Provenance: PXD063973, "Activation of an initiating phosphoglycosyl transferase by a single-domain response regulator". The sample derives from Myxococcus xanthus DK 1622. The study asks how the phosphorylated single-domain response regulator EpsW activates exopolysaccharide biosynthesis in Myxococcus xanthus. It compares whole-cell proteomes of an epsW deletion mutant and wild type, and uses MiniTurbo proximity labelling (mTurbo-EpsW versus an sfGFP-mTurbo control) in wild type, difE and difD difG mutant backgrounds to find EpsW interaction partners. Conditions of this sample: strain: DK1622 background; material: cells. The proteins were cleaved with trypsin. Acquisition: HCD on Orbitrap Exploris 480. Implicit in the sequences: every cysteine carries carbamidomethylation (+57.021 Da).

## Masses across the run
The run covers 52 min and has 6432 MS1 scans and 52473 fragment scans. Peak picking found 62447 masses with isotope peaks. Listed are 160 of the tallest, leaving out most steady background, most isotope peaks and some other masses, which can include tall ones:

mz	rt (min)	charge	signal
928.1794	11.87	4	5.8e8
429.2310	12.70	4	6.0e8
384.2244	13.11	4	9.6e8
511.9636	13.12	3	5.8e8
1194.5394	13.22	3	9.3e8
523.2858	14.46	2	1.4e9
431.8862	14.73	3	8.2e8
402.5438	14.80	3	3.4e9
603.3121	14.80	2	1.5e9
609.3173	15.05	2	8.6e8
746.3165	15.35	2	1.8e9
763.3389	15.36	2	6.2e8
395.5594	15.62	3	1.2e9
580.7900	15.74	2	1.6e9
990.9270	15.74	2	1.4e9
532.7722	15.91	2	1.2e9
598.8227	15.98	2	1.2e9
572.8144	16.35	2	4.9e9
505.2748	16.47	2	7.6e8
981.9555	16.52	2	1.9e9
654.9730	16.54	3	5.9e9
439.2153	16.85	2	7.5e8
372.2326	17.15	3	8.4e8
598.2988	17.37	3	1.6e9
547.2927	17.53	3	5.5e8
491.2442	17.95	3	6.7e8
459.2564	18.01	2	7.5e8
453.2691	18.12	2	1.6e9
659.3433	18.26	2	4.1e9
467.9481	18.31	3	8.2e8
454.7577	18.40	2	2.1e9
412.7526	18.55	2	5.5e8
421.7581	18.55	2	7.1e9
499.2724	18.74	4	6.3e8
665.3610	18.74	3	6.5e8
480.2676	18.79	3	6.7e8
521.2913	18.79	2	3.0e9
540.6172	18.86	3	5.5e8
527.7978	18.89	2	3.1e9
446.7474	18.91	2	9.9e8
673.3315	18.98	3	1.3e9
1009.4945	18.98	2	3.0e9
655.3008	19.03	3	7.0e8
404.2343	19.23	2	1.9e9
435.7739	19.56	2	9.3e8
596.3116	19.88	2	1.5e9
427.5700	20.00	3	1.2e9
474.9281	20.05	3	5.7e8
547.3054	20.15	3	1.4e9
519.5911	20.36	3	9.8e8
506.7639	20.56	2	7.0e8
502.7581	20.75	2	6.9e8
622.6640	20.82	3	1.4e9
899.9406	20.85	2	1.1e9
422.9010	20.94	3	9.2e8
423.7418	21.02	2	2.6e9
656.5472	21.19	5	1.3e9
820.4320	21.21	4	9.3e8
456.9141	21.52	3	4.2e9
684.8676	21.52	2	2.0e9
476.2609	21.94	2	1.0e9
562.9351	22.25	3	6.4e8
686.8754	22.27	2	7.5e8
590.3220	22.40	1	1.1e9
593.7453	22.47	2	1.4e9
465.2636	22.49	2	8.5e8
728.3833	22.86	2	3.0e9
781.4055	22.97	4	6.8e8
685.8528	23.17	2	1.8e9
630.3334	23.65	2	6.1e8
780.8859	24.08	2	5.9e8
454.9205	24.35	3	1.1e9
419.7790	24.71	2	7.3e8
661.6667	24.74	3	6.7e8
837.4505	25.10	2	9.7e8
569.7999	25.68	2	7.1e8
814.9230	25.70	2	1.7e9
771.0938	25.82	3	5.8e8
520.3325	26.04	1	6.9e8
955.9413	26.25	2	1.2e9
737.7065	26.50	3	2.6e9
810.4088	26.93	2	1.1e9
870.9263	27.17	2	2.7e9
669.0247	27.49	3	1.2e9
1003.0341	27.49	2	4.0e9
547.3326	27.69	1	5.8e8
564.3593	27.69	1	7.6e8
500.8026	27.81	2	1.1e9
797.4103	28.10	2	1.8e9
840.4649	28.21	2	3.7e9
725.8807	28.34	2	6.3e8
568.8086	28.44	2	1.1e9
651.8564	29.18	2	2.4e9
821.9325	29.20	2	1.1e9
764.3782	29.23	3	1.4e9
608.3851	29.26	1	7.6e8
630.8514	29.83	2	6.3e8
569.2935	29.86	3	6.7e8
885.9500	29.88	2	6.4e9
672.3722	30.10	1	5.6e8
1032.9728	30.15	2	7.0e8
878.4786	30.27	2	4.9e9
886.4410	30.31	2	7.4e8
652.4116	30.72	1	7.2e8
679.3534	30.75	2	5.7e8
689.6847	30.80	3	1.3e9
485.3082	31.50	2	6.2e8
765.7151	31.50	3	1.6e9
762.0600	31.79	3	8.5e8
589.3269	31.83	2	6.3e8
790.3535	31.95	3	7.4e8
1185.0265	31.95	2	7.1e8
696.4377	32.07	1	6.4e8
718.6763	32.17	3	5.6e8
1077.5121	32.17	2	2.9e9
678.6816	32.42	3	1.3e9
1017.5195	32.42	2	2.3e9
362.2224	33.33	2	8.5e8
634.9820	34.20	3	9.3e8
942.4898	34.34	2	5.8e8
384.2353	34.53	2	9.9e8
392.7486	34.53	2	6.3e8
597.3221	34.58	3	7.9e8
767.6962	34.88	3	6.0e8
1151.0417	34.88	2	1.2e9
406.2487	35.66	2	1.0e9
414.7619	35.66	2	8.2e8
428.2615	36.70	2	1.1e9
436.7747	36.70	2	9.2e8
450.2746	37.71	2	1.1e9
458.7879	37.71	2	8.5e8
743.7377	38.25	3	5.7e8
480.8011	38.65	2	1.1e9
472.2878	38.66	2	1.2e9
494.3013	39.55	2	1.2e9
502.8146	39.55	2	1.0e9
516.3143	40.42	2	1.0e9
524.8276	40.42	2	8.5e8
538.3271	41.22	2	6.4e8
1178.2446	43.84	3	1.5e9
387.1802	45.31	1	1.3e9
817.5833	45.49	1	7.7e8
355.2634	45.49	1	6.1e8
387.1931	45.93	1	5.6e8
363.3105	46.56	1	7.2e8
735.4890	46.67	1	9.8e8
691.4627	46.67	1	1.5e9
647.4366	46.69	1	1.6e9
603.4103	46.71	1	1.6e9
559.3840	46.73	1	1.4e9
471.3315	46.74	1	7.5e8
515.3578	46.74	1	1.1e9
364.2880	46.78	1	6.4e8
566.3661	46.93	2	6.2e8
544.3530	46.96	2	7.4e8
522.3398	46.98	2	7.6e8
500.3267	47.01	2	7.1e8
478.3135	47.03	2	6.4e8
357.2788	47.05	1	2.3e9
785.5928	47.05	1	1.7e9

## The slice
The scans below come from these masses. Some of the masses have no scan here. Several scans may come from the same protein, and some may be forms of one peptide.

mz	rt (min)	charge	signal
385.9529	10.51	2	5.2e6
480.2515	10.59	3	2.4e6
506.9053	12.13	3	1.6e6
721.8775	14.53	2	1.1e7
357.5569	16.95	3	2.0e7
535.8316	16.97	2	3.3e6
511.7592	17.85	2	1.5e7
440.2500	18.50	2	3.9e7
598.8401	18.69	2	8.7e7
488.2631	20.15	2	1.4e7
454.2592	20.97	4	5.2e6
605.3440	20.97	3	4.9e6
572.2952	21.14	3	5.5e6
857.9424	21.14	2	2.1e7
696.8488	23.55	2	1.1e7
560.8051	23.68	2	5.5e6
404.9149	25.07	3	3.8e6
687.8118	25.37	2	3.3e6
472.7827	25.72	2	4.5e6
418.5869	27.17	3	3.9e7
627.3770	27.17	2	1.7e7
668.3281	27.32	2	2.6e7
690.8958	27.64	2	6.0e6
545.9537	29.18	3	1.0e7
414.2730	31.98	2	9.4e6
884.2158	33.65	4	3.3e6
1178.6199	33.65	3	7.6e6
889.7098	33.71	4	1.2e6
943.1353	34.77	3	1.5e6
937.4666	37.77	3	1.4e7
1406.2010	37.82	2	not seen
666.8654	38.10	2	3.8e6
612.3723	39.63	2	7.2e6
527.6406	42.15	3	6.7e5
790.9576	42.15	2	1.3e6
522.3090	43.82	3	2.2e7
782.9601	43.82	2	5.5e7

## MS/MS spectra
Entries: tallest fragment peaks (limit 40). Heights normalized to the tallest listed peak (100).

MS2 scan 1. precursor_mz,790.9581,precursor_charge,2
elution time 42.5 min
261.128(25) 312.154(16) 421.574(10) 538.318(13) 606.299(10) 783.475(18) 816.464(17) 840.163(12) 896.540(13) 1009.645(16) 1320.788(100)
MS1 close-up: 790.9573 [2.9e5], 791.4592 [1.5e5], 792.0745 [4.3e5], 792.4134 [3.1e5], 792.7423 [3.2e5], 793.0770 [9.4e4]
Explained peaks: 783.475: y7 | 1009.645: y9 +LL | 1320.788: y12 +PDV | 261.128: b2 +LM[+15.9949]
Assignment: LM[+15.9949]PDVLLLDLGLPR
How sure: 90%
Other candidates: -

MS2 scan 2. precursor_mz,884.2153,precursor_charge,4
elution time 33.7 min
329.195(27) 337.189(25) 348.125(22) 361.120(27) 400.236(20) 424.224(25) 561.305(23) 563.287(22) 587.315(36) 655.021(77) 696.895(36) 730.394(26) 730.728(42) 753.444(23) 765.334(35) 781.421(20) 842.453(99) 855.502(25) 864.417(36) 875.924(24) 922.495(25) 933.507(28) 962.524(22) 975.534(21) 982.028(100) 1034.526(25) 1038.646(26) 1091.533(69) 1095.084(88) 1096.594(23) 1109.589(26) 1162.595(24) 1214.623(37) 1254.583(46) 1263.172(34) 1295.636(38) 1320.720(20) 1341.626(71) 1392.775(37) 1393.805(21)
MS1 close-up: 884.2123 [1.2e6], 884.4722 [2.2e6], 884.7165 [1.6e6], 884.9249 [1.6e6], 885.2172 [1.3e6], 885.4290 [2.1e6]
Explained peaks: 587.315: y5 | 1038.646: y9 | 1392.775: y12 +PQE | 696.895: y12²⁺ | 753.444: y13²⁺ +L | 933.507: y17²⁺ | 982.028: y18²⁺ +P | 655.021: y18³⁺ | 1095.084: y20²⁺ +PE | 730.394: y20³⁺ | 1214.623: y23²⁺ +PAA | 1263.172: y24²⁺ +P | 842.453: y24³⁺ | 922.495: b9 | 337.189: PPAA internal | 563.287: PPAAPE internal | 730.728: y20³⁺ M+1
Assignment: VEPDASPLISPPAAPEPSASDLPQEPLLKPLSDR
How sure: 90%
Other candidates: -

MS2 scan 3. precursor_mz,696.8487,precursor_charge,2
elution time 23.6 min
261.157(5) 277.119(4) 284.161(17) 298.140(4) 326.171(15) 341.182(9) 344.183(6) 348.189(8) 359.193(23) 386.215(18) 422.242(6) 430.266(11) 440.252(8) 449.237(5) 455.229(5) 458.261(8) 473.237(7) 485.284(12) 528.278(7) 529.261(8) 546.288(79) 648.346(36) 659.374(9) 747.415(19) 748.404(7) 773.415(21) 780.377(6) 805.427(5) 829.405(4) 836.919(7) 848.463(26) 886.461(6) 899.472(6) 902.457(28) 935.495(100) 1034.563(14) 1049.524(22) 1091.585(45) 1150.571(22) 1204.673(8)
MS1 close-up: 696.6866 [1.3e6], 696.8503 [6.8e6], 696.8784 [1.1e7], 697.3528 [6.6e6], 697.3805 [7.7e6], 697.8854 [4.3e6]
Explained peaks: 261.157: y2 +NK | 348.189: y3 +S | 449.237: y4 +T | 546.288: y5 +P | 659.374: y6 +I | 773.415: y7 +N | 902.457: y8 +E | 1049.524: y9 +F | 1150.571: y10 +T | 344.183: b3 +ELT | 528.278: y5-H2O | 529.261: y5-NH3 | 326.171: b3-H2O | 473.237: b4-H2O | 829.405: b7-H2O
Assignment: ELTFENIPTSNK
How sure: 90%
Other candidates: -

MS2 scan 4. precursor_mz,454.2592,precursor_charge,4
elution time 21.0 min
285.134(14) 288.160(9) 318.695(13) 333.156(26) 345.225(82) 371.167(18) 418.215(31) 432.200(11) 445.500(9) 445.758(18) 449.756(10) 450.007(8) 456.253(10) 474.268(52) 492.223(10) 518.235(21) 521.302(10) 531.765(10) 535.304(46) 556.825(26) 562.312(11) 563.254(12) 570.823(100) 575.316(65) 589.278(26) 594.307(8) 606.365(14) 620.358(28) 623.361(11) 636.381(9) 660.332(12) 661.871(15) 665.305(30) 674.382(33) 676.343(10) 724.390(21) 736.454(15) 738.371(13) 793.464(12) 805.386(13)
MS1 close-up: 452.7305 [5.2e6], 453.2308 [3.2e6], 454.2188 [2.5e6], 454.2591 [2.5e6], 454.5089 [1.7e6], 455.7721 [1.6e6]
Explained peaks: 345.225: y3 +GIR | 474.268: y4 +E | 575.316: y5 +T | 288.160: y5²⁺ | 674.382: y6 +V | 535.304: b9²⁺ | 570.823: b10²⁺ +A | 620.358: b11²⁺ +V | 456.253: y4-H2O | 562.312: b10-NH3²⁺ | 661.871: b12-H2O²⁺ | 449.756: precursor-H2O⁴⁺ | 450.007: precursor-NH3⁴⁺
Assignment: KLEVTNRVEAVTEGIR
How sure: 90%
Other candidates: -

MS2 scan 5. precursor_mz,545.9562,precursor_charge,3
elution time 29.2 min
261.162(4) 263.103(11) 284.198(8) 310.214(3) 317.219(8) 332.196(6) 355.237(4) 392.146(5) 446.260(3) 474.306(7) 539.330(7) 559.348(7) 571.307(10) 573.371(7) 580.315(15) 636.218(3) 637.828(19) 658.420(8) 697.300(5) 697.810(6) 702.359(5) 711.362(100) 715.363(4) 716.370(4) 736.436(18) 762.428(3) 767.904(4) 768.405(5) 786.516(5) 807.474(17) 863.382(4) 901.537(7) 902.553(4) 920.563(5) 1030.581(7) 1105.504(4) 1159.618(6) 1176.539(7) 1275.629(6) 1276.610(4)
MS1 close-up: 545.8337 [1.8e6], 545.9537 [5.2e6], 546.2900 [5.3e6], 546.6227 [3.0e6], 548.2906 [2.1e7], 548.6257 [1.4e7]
Explained peaks: 317.219: y3 +AVK | 446.260: y4 +E | 559.348: y5 +L | 658.420: y6 +V | 786.516: y7 +K | 901.537: y8 +D | 1030.581: y9 +E | 1159.618: y10 +E | 580.315: y10²⁺ | 637.828: y11²⁺ +D | 711.362: y12²⁺ +F | 767.904: y13²⁺ +I | 571.307: y10-H2O²⁺ | 702.359: y12-H2O²⁺ | 261.162: IF internal | 263.103: FD internal | 392.146: FDE internal | 768.405: y13²⁺ M+1
Assignment: TIFDEEDKVLEAVK
How sure: 99%
Other candidates: -

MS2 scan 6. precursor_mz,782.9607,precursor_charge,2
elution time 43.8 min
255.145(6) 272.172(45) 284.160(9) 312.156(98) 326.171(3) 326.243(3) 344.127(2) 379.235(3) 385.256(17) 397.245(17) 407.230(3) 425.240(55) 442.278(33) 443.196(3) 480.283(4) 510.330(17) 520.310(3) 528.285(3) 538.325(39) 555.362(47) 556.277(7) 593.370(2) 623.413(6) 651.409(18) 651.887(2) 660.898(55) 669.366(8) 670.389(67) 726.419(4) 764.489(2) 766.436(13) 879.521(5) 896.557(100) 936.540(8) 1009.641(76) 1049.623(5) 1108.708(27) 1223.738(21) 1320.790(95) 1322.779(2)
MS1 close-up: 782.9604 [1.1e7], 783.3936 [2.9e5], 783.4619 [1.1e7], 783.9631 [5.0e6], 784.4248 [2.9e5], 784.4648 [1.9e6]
Explained peaks: 272.172: y2 +PR | 385.256: y3 +L | 442.278: y4 +G | 555.362: y5 +L | 670.389: y6 +D | 896.557: y8 +LL | 1009.641: y9 +L | 1108.708: y10 +V | 1223.738: y11 +D | 1320.790: y12 +P | 660.898: y12²⁺ | 726.419: y13²⁺ +M | 556.277: b5 | 669.366: b6 +L | 255.145: y2-NH3 | 651.887: y12-H2O²⁺ | 528.285: a5 | 312.156: PDV internal | 326.243: VLL internal | 344.127: MPD internal | 425.240: PDVL internal | 443.196: MPDV internal | 538.325: PDVLL internal | 651.409: PDVLLL internal
Assignment: LMPDVLLLDLGLPR
How sure: 99%
Other candidates: -

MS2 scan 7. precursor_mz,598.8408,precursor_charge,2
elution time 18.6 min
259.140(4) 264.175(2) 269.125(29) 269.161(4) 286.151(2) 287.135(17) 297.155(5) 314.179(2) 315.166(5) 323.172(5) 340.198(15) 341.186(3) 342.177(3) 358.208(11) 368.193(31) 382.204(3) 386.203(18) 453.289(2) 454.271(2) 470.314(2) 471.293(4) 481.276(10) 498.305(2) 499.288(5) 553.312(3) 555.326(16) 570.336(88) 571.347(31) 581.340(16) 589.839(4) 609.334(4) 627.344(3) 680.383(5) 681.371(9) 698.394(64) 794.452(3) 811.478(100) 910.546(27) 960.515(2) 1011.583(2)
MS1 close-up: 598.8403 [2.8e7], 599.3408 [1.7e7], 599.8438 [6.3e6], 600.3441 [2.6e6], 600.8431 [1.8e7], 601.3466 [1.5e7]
Explained peaks: 570.336: y5 | 698.394: y6 +Q | 811.478: y7 +I | 910.546: y8 +V | 287.135: b4 | 386.203: b5 +V | 499.288: b6 +I | 627.344: b7 +Q | 553.312: y5-NH3 | 681.371: y6-NH3 | 341.186: y6-NH3²⁺ | 794.452: y7-NH3 | 269.125: b4-H2O | 368.193: b5-H2O | 481.276: b6-H2O | 609.334: b7-H2O | 259.140: a4 | 358.208: a5 | 471.293: a6 | 589.839: precursor-H2O²⁺ | 315.166: GGTV internal
Assignment: AGGTVIQPNLAR
How sure: 90%
Other candidates: -

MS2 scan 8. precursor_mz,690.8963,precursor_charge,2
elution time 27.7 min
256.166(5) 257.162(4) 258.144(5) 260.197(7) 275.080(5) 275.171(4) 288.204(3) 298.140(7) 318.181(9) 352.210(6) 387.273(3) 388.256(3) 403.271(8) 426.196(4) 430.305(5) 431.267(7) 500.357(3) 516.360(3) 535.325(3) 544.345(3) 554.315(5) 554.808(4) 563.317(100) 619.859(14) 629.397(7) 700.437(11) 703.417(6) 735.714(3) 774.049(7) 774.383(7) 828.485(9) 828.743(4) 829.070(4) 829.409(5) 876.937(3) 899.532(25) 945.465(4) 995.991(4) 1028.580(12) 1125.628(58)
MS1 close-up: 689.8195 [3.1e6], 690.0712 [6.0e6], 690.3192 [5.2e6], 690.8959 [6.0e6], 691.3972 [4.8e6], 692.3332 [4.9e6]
Explained peaks: 288.204: y2 +LR | 387.273: y3 +V | 500.357: y4 +L | 629.397: y5 +E | 700.437: y6 +A | 828.485: y7 +Q | 899.532: y8 +A | 1028.580: y9 +E | 1125.628: y10 +P | 563.317: y10²⁺ | 619.859: y11²⁺ +L | 256.166: b3 +AAL | 554.315: y10-H2O²⁺ | 554.808: y10-NH3²⁺ | 298.140: PEA internal | 426.196: PEAQ internal
Assignment: AALPEAQAELVLR
How sure: 99%
Other candidates: -

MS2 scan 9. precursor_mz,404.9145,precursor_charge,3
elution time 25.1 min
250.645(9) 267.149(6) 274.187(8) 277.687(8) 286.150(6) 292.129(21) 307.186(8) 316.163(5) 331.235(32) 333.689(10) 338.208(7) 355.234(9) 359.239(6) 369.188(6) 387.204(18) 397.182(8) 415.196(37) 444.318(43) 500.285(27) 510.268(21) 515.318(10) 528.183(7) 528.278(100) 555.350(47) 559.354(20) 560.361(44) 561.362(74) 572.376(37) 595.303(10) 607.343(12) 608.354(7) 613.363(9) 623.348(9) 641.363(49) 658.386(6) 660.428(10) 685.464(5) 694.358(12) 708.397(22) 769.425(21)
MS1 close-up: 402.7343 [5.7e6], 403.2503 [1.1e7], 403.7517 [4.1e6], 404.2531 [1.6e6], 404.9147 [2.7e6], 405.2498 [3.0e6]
Explained peaks: 331.235: y3 +IAK | 444.318: y4 +L | 572.376: y5 +Q | 685.464: y6 +L | 286.150: b2 +ER | 415.196: b3 +E | 528.278: b4 +I | 641.363: b5 +L | 769.425: b6 +Q | 555.350: y5-NH3 | 397.182: b3-H2O | 510.268: b4-H2O | 623.348: b5-H2O | 387.204: a3 | 500.285: a4 | 355.234: ILQ internal
Assignment: EREILQLIAK
How sure: 99%
Other candidates: -

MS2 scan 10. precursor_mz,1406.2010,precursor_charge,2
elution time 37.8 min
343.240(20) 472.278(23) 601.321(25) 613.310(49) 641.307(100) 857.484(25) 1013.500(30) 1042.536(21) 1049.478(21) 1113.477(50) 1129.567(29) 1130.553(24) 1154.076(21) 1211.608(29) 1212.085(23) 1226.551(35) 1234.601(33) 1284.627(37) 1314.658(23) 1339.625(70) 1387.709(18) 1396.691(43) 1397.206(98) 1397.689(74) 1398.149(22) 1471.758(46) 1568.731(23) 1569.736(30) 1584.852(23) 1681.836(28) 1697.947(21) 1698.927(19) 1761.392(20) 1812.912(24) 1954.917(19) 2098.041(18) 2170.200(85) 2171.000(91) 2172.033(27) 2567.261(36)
Explained peaks: 343.240: y3 +VPK | 472.278: y4 +E | 601.321: y5 +E | 1042.536: y10 | 1129.567: y11 +S | 1471.758: y15 | 1584.852: y16 +I | 1697.947: y17 +I | 1154.076: y22²⁺ | 641.307: b5 | 1113.477: b9 | 1226.551: b10 +I | 1339.625: b11 +I | 1568.731: b14 +GTA | 1681.836: b15 +L | 1954.917: b18 +SGE | 1013.500: b19²⁺ +A | 1234.601: b23²⁺ | 2567.261: b24 +V | 1397.689: y14-NH3 | 613.310: a5 | 1396.691: precursor-H2O²⁺ | 1397.206: precursor-NH3²⁺ | 1569.736: b14 M+1
Assignment: LFENHPEMDIIGTALSGEAALEEVPK as its M+1 isotope
How sure: 99%
Other candidates: -

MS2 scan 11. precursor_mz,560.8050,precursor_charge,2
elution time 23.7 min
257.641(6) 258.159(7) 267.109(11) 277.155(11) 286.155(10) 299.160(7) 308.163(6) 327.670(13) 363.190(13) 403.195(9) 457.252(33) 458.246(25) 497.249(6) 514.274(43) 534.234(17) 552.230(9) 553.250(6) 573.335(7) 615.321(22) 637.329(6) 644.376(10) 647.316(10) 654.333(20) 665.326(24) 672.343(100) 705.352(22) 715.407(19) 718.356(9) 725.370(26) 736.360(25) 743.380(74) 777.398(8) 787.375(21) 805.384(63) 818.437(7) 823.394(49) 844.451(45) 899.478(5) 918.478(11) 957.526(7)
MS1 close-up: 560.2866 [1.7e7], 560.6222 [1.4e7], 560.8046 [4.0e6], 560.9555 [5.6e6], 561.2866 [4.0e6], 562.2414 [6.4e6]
Explained peaks: 573.335: y5 | 644.376: y6 +A | 715.407: y7 +A | 844.451: y8 +E | 957.526: y9 +L | 277.155: b2 +YL
Assignment: YLEAADALVR
How sure: 90%
Other candidates: -
Apparently also in the isolation window: EHGLDLASIAGTGPQGR, charge 3, m/z 560.29; its peaks: 267.109: b2 | 457.252: y4 | 514.274: y5 | 615.321: y6 | 665.326: b6 | 672.343: y7 | 736.360: b7 | 743.380: y8 | 823.394: b8

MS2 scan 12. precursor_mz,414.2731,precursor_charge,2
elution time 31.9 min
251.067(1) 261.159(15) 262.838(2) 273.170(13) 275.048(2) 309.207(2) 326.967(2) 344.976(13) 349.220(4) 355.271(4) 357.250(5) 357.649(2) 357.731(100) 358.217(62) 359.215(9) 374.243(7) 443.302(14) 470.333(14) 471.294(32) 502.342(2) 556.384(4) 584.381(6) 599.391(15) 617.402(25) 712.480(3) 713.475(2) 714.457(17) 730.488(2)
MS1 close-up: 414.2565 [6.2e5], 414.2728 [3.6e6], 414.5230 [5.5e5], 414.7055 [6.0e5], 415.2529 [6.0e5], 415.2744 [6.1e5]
Explained peaks: 357.250: y3 +LKP | 470.333: y4 +L | 617.402: y5 +F | 309.207: y5²⁺ | 714.457: y6 +P | 357.731: y6²⁺ | 358.217: b3 +LPF | 471.294: b4 +L | 584.381: b5 +L | 712.480: b6 +K | 349.220: y6-NH3²⁺ | 443.302: a4 | 556.384: a5 | 261.159: FL internal | 355.271: LLK internal | 374.243: FLL internal | 502.342: FLLK internal | 599.391: PFLLK internal
Assignment: LPFLLKP
How sure: 99%
Other candidates: -

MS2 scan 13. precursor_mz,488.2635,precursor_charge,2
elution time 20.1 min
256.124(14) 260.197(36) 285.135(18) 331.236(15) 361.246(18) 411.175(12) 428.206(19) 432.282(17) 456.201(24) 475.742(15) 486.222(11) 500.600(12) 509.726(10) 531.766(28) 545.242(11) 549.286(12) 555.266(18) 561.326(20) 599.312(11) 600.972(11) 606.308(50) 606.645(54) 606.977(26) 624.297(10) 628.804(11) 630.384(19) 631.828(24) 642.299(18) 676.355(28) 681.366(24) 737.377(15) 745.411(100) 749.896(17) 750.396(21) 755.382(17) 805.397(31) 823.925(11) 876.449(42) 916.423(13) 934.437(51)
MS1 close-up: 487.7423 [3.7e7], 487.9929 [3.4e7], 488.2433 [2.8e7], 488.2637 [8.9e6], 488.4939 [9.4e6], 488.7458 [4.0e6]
Explained peaks: 260.197: y2 +LK | 331.236: y3 +A | 630.384: y6 +GEI | 745.411: y7 +D | 876.449: y8 +M
Assignment: VMDGEIALK
How sure: 90%
Other candidates: -
Apparently also in the isolation window: MGNFHVSIKEEDEATLK, charge 4, m/z 487.74; its peaks: 361.246: y3 | 432.282: y4 | 561.326: y5 | 676.355: y6 | 805.397: y7 | 934.437: y8

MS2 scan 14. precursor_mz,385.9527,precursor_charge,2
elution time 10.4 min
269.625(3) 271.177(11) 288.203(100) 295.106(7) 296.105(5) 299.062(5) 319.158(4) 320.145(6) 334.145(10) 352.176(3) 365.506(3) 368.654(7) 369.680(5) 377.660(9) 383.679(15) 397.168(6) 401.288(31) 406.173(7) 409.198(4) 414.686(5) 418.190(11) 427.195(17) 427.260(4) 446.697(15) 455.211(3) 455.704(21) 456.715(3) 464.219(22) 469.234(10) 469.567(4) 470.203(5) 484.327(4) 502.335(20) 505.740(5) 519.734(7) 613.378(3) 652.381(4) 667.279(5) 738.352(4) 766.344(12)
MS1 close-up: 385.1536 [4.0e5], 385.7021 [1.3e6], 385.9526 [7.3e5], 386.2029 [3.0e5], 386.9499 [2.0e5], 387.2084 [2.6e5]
Explained peaks: nothing assigned
Assignment: unassigned

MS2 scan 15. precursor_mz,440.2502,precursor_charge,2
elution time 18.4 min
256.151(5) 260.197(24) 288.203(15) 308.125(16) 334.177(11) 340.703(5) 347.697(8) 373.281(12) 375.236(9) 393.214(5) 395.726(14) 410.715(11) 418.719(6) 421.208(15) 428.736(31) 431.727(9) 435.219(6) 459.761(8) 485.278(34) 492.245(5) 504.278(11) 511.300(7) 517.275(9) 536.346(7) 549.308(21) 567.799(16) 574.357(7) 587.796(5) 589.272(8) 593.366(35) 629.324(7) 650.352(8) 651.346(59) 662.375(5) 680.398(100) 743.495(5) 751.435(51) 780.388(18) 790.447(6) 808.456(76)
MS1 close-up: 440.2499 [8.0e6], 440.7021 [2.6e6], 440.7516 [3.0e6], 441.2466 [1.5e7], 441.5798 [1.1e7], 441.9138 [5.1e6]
Explained peaks: 260.197: y2 +LK | 373.281: y3 +L | 536.346: y4 +Y | 593.366: y5 +G | 680.398: y6 +S | 340.703: y6²⁺ | 751.435: y7 +A | 808.456: y8 +G | 790.447: y8-H2O | 395.726: y8-H2O²⁺ | 308.125: SGY internal | 334.177: GYL internal | 421.208: SGYL internal
Assignment: AGASGYLLK
How sure: 99%
Other candidates: -

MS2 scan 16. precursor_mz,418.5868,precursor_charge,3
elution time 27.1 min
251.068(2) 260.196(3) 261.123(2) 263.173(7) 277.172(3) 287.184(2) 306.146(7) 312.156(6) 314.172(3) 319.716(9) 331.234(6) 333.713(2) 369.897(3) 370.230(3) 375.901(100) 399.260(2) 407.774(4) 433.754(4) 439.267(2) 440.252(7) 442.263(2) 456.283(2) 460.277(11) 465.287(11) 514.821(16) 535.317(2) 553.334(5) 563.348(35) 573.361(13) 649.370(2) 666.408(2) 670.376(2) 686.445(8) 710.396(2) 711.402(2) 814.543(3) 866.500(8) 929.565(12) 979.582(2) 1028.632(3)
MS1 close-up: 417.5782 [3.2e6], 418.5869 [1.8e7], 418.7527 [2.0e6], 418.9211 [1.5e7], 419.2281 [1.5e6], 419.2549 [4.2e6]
Explained peaks: 260.196: y2 +IK | 331.234: y3 +A | 460.277: y4 +E | 573.361: y5 +I | 287.184: y5²⁺ | 686.445: y6 +I | 814.543: y7 +K | 407.774: y7²⁺ | 929.565: y8 +D | 465.287: y8²⁺ | 1028.632: y9 +V | 514.821: y9²⁺ | 563.348: y10²⁺ +P | 375.901: y10³⁺ | 442.263: y4-H2O | 399.260: y7-NH3²⁺ | 456.283: y8-H2O²⁺ | 312.156: PVD internal | 314.172: IEA internal | 440.252: PVDK internal | 553.334: PVDKI internal
Assignment: GAPVDKIIEAIK
How sure: 99%
Other candidates: -

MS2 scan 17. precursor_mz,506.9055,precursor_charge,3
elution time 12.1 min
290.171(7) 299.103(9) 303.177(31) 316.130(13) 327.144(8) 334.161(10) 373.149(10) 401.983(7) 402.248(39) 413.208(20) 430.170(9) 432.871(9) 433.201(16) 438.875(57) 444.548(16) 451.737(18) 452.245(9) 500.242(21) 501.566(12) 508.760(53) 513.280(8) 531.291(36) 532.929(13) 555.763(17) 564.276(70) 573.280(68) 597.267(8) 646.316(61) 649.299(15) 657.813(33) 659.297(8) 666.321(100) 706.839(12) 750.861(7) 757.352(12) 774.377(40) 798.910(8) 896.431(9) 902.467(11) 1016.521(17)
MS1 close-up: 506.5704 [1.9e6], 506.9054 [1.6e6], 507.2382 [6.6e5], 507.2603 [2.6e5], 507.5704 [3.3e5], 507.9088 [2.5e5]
Explained peaks: 303.177: y2 +QR | 402.248: y3 +V | 531.291: y4 +E | 646.316: y5 +D | 774.377: y6 +Q | 902.467: y7 +K | 451.737: y7²⁺ | 1016.521: y8 +N | 508.760: y8²⁺ | 573.280: y9²⁺ +E | 666.321: y10²⁺ +W | 444.548: y10³⁺ | 373.149: b3 +DAW | 513.280: y4-H2O | 757.352: y6-NH3 | 500.242: y8-NH3²⁺ | 564.276: y9-H2O²⁺ | 657.813: y10-NH3²⁺ | 316.130: WE internal | 430.170: WEN internal
Assignment: DAWENKQDEVQR as its M+1 isotope
How sure: 99%
Other candidates: -

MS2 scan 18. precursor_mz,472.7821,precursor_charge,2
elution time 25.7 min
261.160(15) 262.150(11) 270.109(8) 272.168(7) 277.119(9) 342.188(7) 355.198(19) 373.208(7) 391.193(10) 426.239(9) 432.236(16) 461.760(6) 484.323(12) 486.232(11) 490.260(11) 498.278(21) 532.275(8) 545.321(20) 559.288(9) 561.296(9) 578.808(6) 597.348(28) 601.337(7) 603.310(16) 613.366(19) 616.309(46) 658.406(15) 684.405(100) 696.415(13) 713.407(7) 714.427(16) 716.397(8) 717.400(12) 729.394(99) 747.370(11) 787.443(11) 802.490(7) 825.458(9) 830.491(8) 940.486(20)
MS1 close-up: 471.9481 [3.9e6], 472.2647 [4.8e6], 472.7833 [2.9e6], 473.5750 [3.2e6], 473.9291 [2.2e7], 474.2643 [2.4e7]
Explained peaks: 272.168: y2 +RP | 484.323: y4 +VI | 613.366: y5 +E | 684.405: y6 +A | 261.160: b2 +FI
Assignment: FIAEVIRP
How sure: 98%
Other candidates: -

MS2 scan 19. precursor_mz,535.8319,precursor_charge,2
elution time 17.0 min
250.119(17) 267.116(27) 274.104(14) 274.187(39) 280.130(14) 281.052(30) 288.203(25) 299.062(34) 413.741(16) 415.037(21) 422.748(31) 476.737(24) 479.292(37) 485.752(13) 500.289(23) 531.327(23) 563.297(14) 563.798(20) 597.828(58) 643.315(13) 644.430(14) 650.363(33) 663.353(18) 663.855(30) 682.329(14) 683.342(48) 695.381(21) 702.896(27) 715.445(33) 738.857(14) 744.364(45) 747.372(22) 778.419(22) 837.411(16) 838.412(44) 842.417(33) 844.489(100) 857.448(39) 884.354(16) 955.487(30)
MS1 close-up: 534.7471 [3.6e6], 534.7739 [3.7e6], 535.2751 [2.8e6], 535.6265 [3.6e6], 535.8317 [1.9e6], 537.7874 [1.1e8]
Explained peaks: 274.187: y2 +VR | 531.327: y4 +KE | 715.445: y6 +AI | 844.489: y7 +E | 422.748: y7²⁺ | 479.292: y8²⁺ +I | 413.741: y7-H2O²⁺
Assignment: IIEAIKEVR
How sure: 99%
Other candidates: -

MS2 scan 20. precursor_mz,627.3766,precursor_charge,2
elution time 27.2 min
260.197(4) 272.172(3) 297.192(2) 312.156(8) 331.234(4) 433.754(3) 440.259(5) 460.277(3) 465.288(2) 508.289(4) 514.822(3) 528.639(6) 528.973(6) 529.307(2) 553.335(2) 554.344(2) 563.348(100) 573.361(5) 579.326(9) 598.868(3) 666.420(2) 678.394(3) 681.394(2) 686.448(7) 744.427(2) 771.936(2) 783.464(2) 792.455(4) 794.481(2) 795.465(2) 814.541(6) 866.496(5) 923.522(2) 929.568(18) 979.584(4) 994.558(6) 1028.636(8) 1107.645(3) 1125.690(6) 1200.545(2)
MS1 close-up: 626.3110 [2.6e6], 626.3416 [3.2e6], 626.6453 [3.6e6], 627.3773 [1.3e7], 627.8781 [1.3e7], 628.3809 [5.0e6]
The same neutral mass as scan 16, at another charge and at about the same time. The peaks in common include that scan's y5, y6, y7, y8, y8²⁺, y9, y9²⁺ and y10²⁺.
Explained peaks: 260.197: y2 +IK | 331.234: y3 +A | 460.277: y4 +E | 573.361: y5 +I | 686.448: y6 +I | 814.541: y7 +K | 929.568: y8 +D | 465.288: y8²⁺ | 1028.636: y9 +V | 514.822: y9²⁺ | 1125.690: y10 +P | 563.348: y10²⁺ | 598.868: y11²⁺ +A | 681.394: b7 | 794.481: b8 +I | 923.522: b9 +E | 994.558: b10 +A | 1107.645: b11 +I | 554.344: y10-H2O²⁺ | 312.156: PVD internal | 553.335: PVDKI internal | 666.420: PVDKII internal
Assignment: GAPVDKIIEAIK
How sure: 99%
Other candidates: -

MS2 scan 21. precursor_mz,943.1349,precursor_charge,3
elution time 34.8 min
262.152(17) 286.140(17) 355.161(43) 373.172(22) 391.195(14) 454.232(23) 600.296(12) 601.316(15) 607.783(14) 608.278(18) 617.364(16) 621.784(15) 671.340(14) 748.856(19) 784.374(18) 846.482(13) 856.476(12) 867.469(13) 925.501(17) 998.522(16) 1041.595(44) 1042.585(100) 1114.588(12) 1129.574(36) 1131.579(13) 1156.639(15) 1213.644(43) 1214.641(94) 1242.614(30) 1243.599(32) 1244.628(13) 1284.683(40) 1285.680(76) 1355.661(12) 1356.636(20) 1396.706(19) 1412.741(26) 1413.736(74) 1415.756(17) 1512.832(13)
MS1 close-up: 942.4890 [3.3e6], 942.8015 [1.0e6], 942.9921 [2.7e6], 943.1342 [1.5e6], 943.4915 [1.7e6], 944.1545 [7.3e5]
Explained peaks: 601.316: y5 | 856.476: y8 +AAL | 1129.574: y11 +SGE | 621.784: b10²⁺ | 1396.706: y14-H2O | 784.374: b14-NH3²⁺
Assignment: LFENHPEM[+15.9949]DIIGTALSGEAALEEVPK as its M+1 isotope
How sure: 55%
Other candidates: -

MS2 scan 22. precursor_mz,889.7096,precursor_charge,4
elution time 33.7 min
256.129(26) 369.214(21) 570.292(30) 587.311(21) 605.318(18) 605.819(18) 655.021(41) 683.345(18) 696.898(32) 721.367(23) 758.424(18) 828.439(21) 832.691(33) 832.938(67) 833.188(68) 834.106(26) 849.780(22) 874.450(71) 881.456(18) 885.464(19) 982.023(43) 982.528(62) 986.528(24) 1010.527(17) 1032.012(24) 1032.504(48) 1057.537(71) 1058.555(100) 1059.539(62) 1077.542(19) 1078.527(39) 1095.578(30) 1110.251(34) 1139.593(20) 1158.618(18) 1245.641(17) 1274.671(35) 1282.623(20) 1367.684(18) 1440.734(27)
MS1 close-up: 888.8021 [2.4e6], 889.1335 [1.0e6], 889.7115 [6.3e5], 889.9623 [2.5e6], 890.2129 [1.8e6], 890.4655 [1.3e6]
Explained peaks: 587.311: y5 | 696.898: y12²⁺ | 982.023: y18²⁺ | 655.021: y18³⁺ | 1057.537: y19²⁺ +E[+21.9819] | 849.780: y24³⁺ | 986.528: y28³⁺ | 1077.542: y31³⁺ +DAS | 1274.671: b13 | 570.292: y5-NH3 | 881.456: y16-NH3²⁺ | 885.464: precursor-NH3⁴⁺ | 256.129: ASP internal | 369.214: ASPL internal | 982.528: y18²⁺ M+1
Assignment: VEPDASPLISPPAAPEPSASDLPQEPLLKPLSDR with a sodium ion in place of a proton (+21.982 Da) (unlocalised)
How sure: 40%
Other candidates: -

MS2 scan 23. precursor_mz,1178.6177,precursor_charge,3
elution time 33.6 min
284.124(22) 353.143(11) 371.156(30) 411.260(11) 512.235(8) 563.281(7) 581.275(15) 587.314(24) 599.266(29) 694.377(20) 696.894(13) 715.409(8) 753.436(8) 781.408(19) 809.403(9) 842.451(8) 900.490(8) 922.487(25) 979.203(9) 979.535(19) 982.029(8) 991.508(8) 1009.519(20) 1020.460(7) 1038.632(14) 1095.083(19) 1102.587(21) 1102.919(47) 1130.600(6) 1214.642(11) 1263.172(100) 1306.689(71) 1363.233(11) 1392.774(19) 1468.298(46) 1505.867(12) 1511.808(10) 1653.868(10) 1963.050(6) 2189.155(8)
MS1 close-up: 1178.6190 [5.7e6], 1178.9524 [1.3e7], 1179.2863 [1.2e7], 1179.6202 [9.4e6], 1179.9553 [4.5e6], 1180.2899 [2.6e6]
The same neutral mass as scan 2, at another charge and at about the same time. Shared peaks include that scan's y9, y12, y12²⁺, y13²⁺, y18²⁺, y20²⁺, y23²⁺ and y24²⁺.
Explained peaks: 587.314: y5 | 715.409: y6 +K | 1038.632: y9 +PLL | 1392.774: y12 +PQE | 696.894: y12²⁺ | 1505.867: y13 +L | 753.436: y13²⁺ | 1963.050: y18 | 982.029: y18²⁺ | 2189.155: y20 +PE | 1095.083: y20²⁺ | 1130.600: y21²⁺ +A | 1214.642: y23²⁺ +PA | 1263.172: y24²⁺ +P | 1306.689: y25²⁺ +S | 1363.233: y26²⁺ +I | 1468.298: y28²⁺ +PL | 1511.808: y29²⁺ +S | 1102.587: y32³⁺ +PDA | 512.235: b5 | 599.266: b6 +S | 809.403: b8 +PL | 922.487: b9 +I | 1009.519: b10 +S | 991.508: b10-H2O | 781.408: a8 | 284.124: PDA internal | 371.156: PDAS internal | 411.260: SPLI internal | 563.281: PPAAPE internal | 1102.919: y32³⁺ M+1
Assignment: VEPDASPLISPPAAPEPSASDLPQEPLLKPLSDR
How sure: 90%
Other candidates: -

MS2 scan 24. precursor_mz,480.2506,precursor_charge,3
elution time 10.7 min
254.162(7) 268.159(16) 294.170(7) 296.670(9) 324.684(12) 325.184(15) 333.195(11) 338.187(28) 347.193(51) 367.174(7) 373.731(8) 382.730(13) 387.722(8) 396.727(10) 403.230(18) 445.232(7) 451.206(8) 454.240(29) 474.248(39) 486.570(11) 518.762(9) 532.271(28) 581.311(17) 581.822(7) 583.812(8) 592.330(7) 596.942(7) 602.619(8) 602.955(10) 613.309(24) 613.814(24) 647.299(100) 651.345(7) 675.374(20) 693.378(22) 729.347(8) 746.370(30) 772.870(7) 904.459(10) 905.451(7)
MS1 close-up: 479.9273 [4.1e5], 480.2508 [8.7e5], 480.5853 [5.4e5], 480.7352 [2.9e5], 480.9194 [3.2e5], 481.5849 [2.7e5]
Explained peaks: 403.230: y3 +VER | 532.271: y4 +E | 647.299: y5 +D | 746.370: y6 +V | 651.345: y11²⁺ | 294.170: b2 +HR | 268.159: b4²⁺ +IQ | 592.330: b5 +G | 296.670: b5²⁺ | 693.378: b6 +T | 347.193: b6²⁺ | 396.727: b7²⁺ +V | 454.240: b8²⁺ +D | 518.762: b9²⁺ +E | 729.347: y6-NH3 | 675.374: b6-H2O | 338.187: b6-H2O²⁺ | 387.722: b7-H2O²⁺ | 445.232: b8-H2O²⁺ | 474.248: precursor-H2O³⁺
Assignment: HRIQGTVDEVER
How sure: 99%
Other candidates: -

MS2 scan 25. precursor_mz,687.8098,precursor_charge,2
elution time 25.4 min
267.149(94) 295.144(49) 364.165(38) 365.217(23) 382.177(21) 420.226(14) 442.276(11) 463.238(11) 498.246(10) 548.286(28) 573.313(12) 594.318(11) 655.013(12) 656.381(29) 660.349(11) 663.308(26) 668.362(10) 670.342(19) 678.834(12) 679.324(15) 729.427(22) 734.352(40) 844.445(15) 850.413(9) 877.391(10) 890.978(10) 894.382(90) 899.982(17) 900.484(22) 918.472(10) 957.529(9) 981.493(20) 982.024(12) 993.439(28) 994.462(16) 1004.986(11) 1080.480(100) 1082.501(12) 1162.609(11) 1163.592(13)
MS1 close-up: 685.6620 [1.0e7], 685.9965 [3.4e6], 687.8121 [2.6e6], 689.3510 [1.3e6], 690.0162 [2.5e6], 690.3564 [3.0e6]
Explained peaks: 420.226: y3 +CLK | 548.286: y5 +GA | 663.308: y6 +D | 734.352: y7 +A | 894.382: y8 +C | 993.439: y9 +V | 1080.480: y10 +S | 295.144: b2 +FF | 382.177: b3 +S | 364.165: b3-H2O | 463.238: b4-H2O | 267.149: a2
Assignment: FFSVCADGACLK
How sure: 99%
Other candidates: -

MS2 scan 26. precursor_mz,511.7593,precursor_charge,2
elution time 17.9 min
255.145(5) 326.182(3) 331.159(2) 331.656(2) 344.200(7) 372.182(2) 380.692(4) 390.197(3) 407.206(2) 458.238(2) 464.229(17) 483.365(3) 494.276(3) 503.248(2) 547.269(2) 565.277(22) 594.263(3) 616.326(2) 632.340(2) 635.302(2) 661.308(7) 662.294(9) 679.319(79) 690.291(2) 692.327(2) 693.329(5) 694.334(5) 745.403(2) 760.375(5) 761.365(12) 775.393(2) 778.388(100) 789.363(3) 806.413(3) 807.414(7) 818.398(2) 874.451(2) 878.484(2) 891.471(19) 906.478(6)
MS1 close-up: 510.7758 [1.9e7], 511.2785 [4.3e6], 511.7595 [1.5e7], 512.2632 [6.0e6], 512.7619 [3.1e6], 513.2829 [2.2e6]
Explained peaks: 407.206: y3 +TMR | 464.229: y4 +G | 565.277: y5 +T | 679.319: y6 +N | 778.388: y7 +V | 891.471: y8 +L | 344.200: b3 +MLV | 547.269: y5-H2O | 661.308: y6-H2O | 662.294: y6-NH3 | 331.159: y6-H2O²⁺ | 760.375: y7-H2O | 761.365: y7-NH3 | 380.692: y7-H2O²⁺ | 874.451: y8-NH3 | 503.248: precursor-NH3²⁺
Assignment: MLVNTGTMR
How sure: 99%
Other candidates: -

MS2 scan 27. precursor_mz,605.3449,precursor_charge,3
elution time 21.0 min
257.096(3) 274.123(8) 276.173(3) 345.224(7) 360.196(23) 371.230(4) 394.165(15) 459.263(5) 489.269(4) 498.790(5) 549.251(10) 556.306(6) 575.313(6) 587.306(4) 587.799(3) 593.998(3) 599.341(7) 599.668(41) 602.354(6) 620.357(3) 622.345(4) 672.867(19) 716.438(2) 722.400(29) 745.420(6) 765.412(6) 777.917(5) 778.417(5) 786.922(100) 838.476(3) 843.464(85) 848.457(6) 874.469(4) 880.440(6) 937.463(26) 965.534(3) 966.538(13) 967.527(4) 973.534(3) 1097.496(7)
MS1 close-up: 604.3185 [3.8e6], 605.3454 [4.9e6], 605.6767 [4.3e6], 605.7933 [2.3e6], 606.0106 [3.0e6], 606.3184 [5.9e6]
The same neutral mass as scan 4, at another charge and at about the same time. Recurring here: that scan's b11²⁺, y3 and y5.
Explained peaks: 345.224: y3 +GIR | 575.313: y5 +TE | 745.420: y7 +AV | 874.469: y8 +E | 973.534: y9 +V | 622.345: y11²⁺ +NR | 672.867: y12²⁺ +T | 722.400: y13²⁺ +V | 786.922: y14²⁺ +E | 843.464: y15²⁺ +L | 371.230: b3 +KLE | 620.357: b11²⁺ | 777.917: y14-H2O²⁺ | 778.417: y14-NH3²⁺ | 599.341: precursor-H2O³⁺ | 599.668: precursor-NH3³⁺
Assignment: KLEVTNRVEAVTEGIR
How sure: 99%
Other candidates: -

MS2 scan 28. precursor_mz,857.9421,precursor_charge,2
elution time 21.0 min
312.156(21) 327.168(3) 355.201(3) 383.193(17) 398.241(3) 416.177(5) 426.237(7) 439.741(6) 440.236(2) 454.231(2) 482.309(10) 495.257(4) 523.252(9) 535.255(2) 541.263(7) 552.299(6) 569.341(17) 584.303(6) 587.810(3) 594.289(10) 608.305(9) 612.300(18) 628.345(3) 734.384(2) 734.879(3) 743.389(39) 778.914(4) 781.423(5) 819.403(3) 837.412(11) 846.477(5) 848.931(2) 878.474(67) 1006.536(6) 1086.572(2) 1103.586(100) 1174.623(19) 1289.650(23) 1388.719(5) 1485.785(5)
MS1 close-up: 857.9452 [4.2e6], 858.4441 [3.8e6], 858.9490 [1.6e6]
Explained peaks: 482.309: y4 | 569.341: y5 +S | 781.423: y7 +PD | 878.474: y8 +P | 439.741: y8²⁺ | 1006.536: y9 +Q | 1103.586: y10 +P | 552.299: y10²⁺ | 1174.623: y11 +A | 587.810: y11²⁺ | 1289.650: y12 +D | 1388.719: y13 +V | 1485.785: y14 +P | 743.389: y14²⁺ | 778.914: y15²⁺ +A | 327.168: b4 | 426.237: b5 +V | 541.263: b6 +D | 612.300: b7 +A | 837.412: b9 +PQ | 495.257: y9-NH3²⁺ | 734.384: y14-H2O²⁺ | 734.879: y14-NH3²⁺ | 523.252: b6-H2O | 594.289: b7-H2O | 819.403: b9-H2O | 398.241: a5 | 584.303: a7 | 848.931: precursor-H2O²⁺ | 312.156: PVD internal | 383.193: APVD internal | 535.255: PQPPD internal | 608.305: PVDAPQ internal
Assignment: TGAPVDAPQPPDSPPIR
How sure: 99%
Other candidates: -

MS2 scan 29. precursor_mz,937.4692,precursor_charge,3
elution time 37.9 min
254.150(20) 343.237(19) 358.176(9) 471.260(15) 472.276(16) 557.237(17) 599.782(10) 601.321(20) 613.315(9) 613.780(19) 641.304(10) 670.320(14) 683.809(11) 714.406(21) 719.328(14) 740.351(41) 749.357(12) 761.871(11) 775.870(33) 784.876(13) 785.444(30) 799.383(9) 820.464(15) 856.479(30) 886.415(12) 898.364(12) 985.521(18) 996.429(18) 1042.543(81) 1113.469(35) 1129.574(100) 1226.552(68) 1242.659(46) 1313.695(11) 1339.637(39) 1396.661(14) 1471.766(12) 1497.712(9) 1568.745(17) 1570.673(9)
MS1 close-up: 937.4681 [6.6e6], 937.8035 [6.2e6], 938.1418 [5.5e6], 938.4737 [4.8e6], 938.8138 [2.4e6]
Explained peaks: 343.237: y3 +VPK | 472.276: y4 +E | 601.321: y5 +E | 714.406: y6 +L | 785.444: y7 +A | 856.479: y8 +A | 985.521: y9 +E | 1042.543: y10 +G | 1129.574: y11 +S | 1242.659: y12 +L | 1313.695: y13 +A | 1471.766: y15 +GT | 641.304: b5 | 1113.469: b9 | 557.237: b9²⁺ | 1226.552: b10 +I | 613.780: b10²⁺ | 1339.637: b11 +I | 670.320: b11²⁺ | 1396.661: b12 +G | 1497.712: b13 +T | 749.357: b13²⁺ | 1568.745: b14 +A | 784.876: b14²⁺ | 613.315: y12-NH3²⁺ | 740.351: b13-H2O²⁺ | 775.870: b14-H2O²⁺
Assignment: LFENHPEMDIIGTALSGEAALEEVPK
How sure: 99%
Other candidates: -

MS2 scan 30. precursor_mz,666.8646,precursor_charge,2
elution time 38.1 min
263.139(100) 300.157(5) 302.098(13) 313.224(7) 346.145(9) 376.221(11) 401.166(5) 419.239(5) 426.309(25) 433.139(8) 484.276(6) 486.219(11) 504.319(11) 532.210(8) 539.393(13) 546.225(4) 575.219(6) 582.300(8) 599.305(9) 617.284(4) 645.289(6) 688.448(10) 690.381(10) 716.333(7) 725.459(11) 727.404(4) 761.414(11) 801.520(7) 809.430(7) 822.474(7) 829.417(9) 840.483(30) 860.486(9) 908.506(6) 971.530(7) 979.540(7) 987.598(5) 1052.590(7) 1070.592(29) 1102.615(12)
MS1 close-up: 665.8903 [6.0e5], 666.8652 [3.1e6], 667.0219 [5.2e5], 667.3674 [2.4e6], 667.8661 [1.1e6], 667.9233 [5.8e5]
Relative to scan 13, the neutral mass is about 357.20 Da heavier. Moved by the same mass: that scan's y3 to 688.448 (y6 here), y6 to 987.598 (y9 here), y7 to 1102.615 (y10 here).
Explained peaks: 263.139: y2 +PF | 376.221: y3 +L | 504.319: y4 +K | 688.448: y6 +AL | 801.520: y7 +I | 987.598: y9 +GE | 1102.615: y10 +D | 346.145: b3 +VMD | 532.210: b5 +GE | 645.289: b6 +I | 716.333: b7 +A | 829.417: b8 +L | 1070.592: b10 +KL | 1052.590: b10-H2O | 300.157: GEI internal | 302.098: DGE internal | 313.224: ALK internal | 426.309: IALK internal | 433.139: MDGE internal
Assignment: VMDGEIALKLPF
How sure: 99%
Other candidates: -

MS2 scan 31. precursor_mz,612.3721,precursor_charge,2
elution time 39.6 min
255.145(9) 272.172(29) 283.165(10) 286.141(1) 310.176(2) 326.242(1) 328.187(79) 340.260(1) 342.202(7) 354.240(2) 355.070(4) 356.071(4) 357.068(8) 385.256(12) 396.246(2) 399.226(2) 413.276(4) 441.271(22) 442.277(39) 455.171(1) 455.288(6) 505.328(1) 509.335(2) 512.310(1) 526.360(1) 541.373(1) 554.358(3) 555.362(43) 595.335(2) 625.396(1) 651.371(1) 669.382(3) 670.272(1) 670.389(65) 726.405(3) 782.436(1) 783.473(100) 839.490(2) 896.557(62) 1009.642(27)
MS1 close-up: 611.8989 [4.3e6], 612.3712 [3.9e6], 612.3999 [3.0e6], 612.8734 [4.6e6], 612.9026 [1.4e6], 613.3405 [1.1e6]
Against scan 6, the neutral mass is about 341.18 Da lighter. The peaks in common include that scan's y2, y3, y4, y5, y6, y8 and y9. Shifted by that mass: that scan's b6 to 328.187 (b3 here).
Explained peaks: 272.172: y2 +PR | 385.256: y3 +L | 442.277: y4 +G | 555.362: y5 +L | 670.389: y6 +D | 783.473: y7 +L | 896.557: y8 +L | 1009.642: y9 +L | 505.328: y9²⁺ | 328.187: b3 +DVL | 441.271: b4 +L | 554.358: b5 +L | 669.382: b6 +D | 839.490: b8 +LG | 255.145: y2-NH3 | 310.176: b3-H2O | 651.371: b6-H2O | 413.276: a4 | 526.360: a5 | 286.141: DLG internal | 326.242: VLL internal | 340.260: LLL internal | 342.202: LLD internal | 399.226: LDLG internal | 455.288: LLLD internal
Assignment: DVLLLDLGLPR
How sure: 99%
Other candidates: -

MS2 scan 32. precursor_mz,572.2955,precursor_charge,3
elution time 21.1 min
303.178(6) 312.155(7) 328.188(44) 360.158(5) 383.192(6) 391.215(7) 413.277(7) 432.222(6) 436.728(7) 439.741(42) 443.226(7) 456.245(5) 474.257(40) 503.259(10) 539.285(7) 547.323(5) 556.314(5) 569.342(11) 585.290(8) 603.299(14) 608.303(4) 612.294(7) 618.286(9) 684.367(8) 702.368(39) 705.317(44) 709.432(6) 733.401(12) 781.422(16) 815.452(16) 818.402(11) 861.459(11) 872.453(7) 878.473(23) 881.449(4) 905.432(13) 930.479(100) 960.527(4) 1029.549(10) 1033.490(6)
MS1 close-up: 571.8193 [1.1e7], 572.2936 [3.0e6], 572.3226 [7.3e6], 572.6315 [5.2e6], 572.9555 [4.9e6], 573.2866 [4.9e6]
The same neutral mass as scan 28, at another charge and at about the same time. The peaks in common include that scan's b7, y5, y7, y8 and y8²⁺.
Explained peaks: 569.342: y5 | 684.367: y6 +D | 781.422: y7 +P | 391.215: y7²⁺ | 878.473: y8 +P | 439.741: y8²⁺ | 612.294: b7 | 312.155: PVD internal | 383.192: APVD internal | 608.303: PVDAPQ internal
Assignment: TGAPVDAPQPPDSPPIR
How sure: 90%
Other candidates: -
Apparently also in the isolation window: QISNLQQSISDAEQR, charge 3, m/z 572.95; its peaks: 303.178: y2 | 432.222: y3 | 443.226: b4 | 503.259: y4 | 556.314: b5 | 618.286: y5 | 705.317: y6 | 818.402: y7 | 905.432: y8 | 1033.490: y9

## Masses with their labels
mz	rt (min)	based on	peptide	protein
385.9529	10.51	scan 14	no label	-
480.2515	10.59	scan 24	HRIQGTVDEVER	Uncharacterized protein (Q1D9C8)
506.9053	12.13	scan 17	DAWENKQDEVQR as its M+1 isotope	Spermatogenesis-associated protein 20-like TRX domain-containing protein (Q1CZT2)
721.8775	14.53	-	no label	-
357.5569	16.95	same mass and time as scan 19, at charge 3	IIEAIKEVR	DNA-binding response regulator, LuxR family (Q1D523)
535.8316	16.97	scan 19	IIEAIKEVR	DNA-binding response regulator, LuxR family (Q1D523)
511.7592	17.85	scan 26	MLVNTGTMR	Uncharacterized protein (Q1D9C8)
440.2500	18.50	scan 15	AGASGYLLK	DNA-binding response regulator, LuxR family (Q1D523)
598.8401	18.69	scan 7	AGGTVIQPNLAR	DNA-binding response regulator, LuxR family (Q1D523)
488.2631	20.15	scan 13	VMDGEIALK	Uncharacterized protein (Q1D9C8)
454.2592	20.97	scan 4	KLEVTNRVEAVTEGIR	DNA-binding response regulator, LuxR family (Q1D523)
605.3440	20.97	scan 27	KLEVTNRVEAVTEGIR	DNA-binding response regulator, LuxR family (Q1D523)
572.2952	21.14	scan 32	TGAPVDAPQPPDSPPIR	DNA-binding response regulator, LuxR family (Q1D523)
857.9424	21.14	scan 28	TGAPVDAPQPPDSPPIR	DNA-binding response regulator, LuxR family (Q1D523)
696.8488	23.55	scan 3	ELTFENIPTSNK	Uncharacterized protein (Q1D9C8)
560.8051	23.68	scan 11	YLEAADALVR	Spermatogenesis-associated protein 20-like TRX domain-containing protein (Q1CZT2)
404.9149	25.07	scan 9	EREILQLIAK	DNA-binding response regulator, LuxR family (Q1D523)
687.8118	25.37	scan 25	FFSVCADGACLK	DUF2325 domain-containing protein (Q1D981)
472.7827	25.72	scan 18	FIAEVIRP	Uncharacterized protein (Q1D9C8)
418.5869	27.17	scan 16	GAPVDKIIEAIK	DNA-binding response regulator, LuxR family (Q1D523)
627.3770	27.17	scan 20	GAPVDKIIEAIK	DNA-binding response regulator, LuxR family (Q1D523)
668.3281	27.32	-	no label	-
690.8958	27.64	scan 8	AALPEAQAELVLR	Spermatogenesis-associated protein 20-like TRX domain-containing protein (Q1CZT2)
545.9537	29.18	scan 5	TIFDEEDKVLEAVK	DNA-binding response regulator, LuxR family (Q1D523)
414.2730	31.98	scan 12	LPFLLKP	Uncharacterized protein (Q1D9C8)
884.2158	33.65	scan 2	VEPDASPLISPPAAPEPSASDLPQEPLLKPLSDR	DNA-binding response regulator, LuxR family (Q1D523)
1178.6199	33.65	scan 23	VEPDASPLISPPAAPEPSASDLPQEPLLKPLSDR	DNA-binding response regulator, LuxR family (Q1D523)
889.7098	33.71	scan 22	VEPDASPLISPPAAPEPSASDLPQEPLLKPLSDR, carrying a sodium ion in place of a proton (+21.982 Da) at an undetermined site (only a guess)	DNA-binding response regulator, LuxR family (Q1D523), if the peptide is right
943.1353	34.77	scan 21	LFENHPEM[+15.9949]DIIGTALSGEAALEEVPK as its M+1 isotope (uncertain)	DNA-binding response regulator, LuxR family (Q1D523), if the peptide is right
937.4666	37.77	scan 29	LFENHPEMDIIGTALSGEAALEEVPK	DNA-binding response regulator, LuxR family (Q1D523)
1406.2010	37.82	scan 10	LFENHPEMDIIGTALSGEAALEEVPK as its M+1 isotope	DNA-binding response regulator, LuxR family (Q1D523)
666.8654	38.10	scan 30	VMDGEIALKLPF	Uncharacterized protein (Q1D9C8)
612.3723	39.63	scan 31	DVLLLDLGLPR	DNA-binding response regulator, LuxR family (Q1D523)
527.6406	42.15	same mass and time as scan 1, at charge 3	LM[+15.9949]PDVLLLDLGLPR	DNA-binding response regulator, LuxR family (Q1D523)
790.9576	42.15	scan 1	LM[+15.9949]PDVLLLDLGLPR	DNA-binding response regulator, LuxR family (Q1D523)
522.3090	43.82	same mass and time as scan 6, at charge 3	LMPDVLLLDLGLPR	DNA-binding response regulator, LuxR family (Q1D523)
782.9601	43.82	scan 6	LMPDVLLLDLGLPR	DNA-binding response regulator, LuxR family (Q1D523)

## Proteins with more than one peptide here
- Scans 1, 2, 4, 5, 6, 7, 9, 10, 15, 16, 19, 20, 23, 27, 28, 29, 31 and 32: 12 peptides of DNA-binding response regulator, LuxR family (MXAN_4072, Q1D523). These scans cover residues 2-18, 35-74, 97-146, 154-197 and 225-240 of its 246 residues. Scans 21 and 22 may belong here too.
- Scans 3, 12, 13, 18, 24, 26 and 30: 7 peptides of Uncharacterized protein (MXAN_2526, Q1D9C8). These scans cover residues 7-18, 90-101, 105-113, 125-140 and 167-174 of its 175 residues.
- Scans 8, 11 and 17: 3 peptides of Spermatogenesis-associated protein 20-like TRX domain-containing protein (MXAN_5954, Q1CZT2). These scans cover residues 152-163, 348-360 and 506-515 of its 696 residues.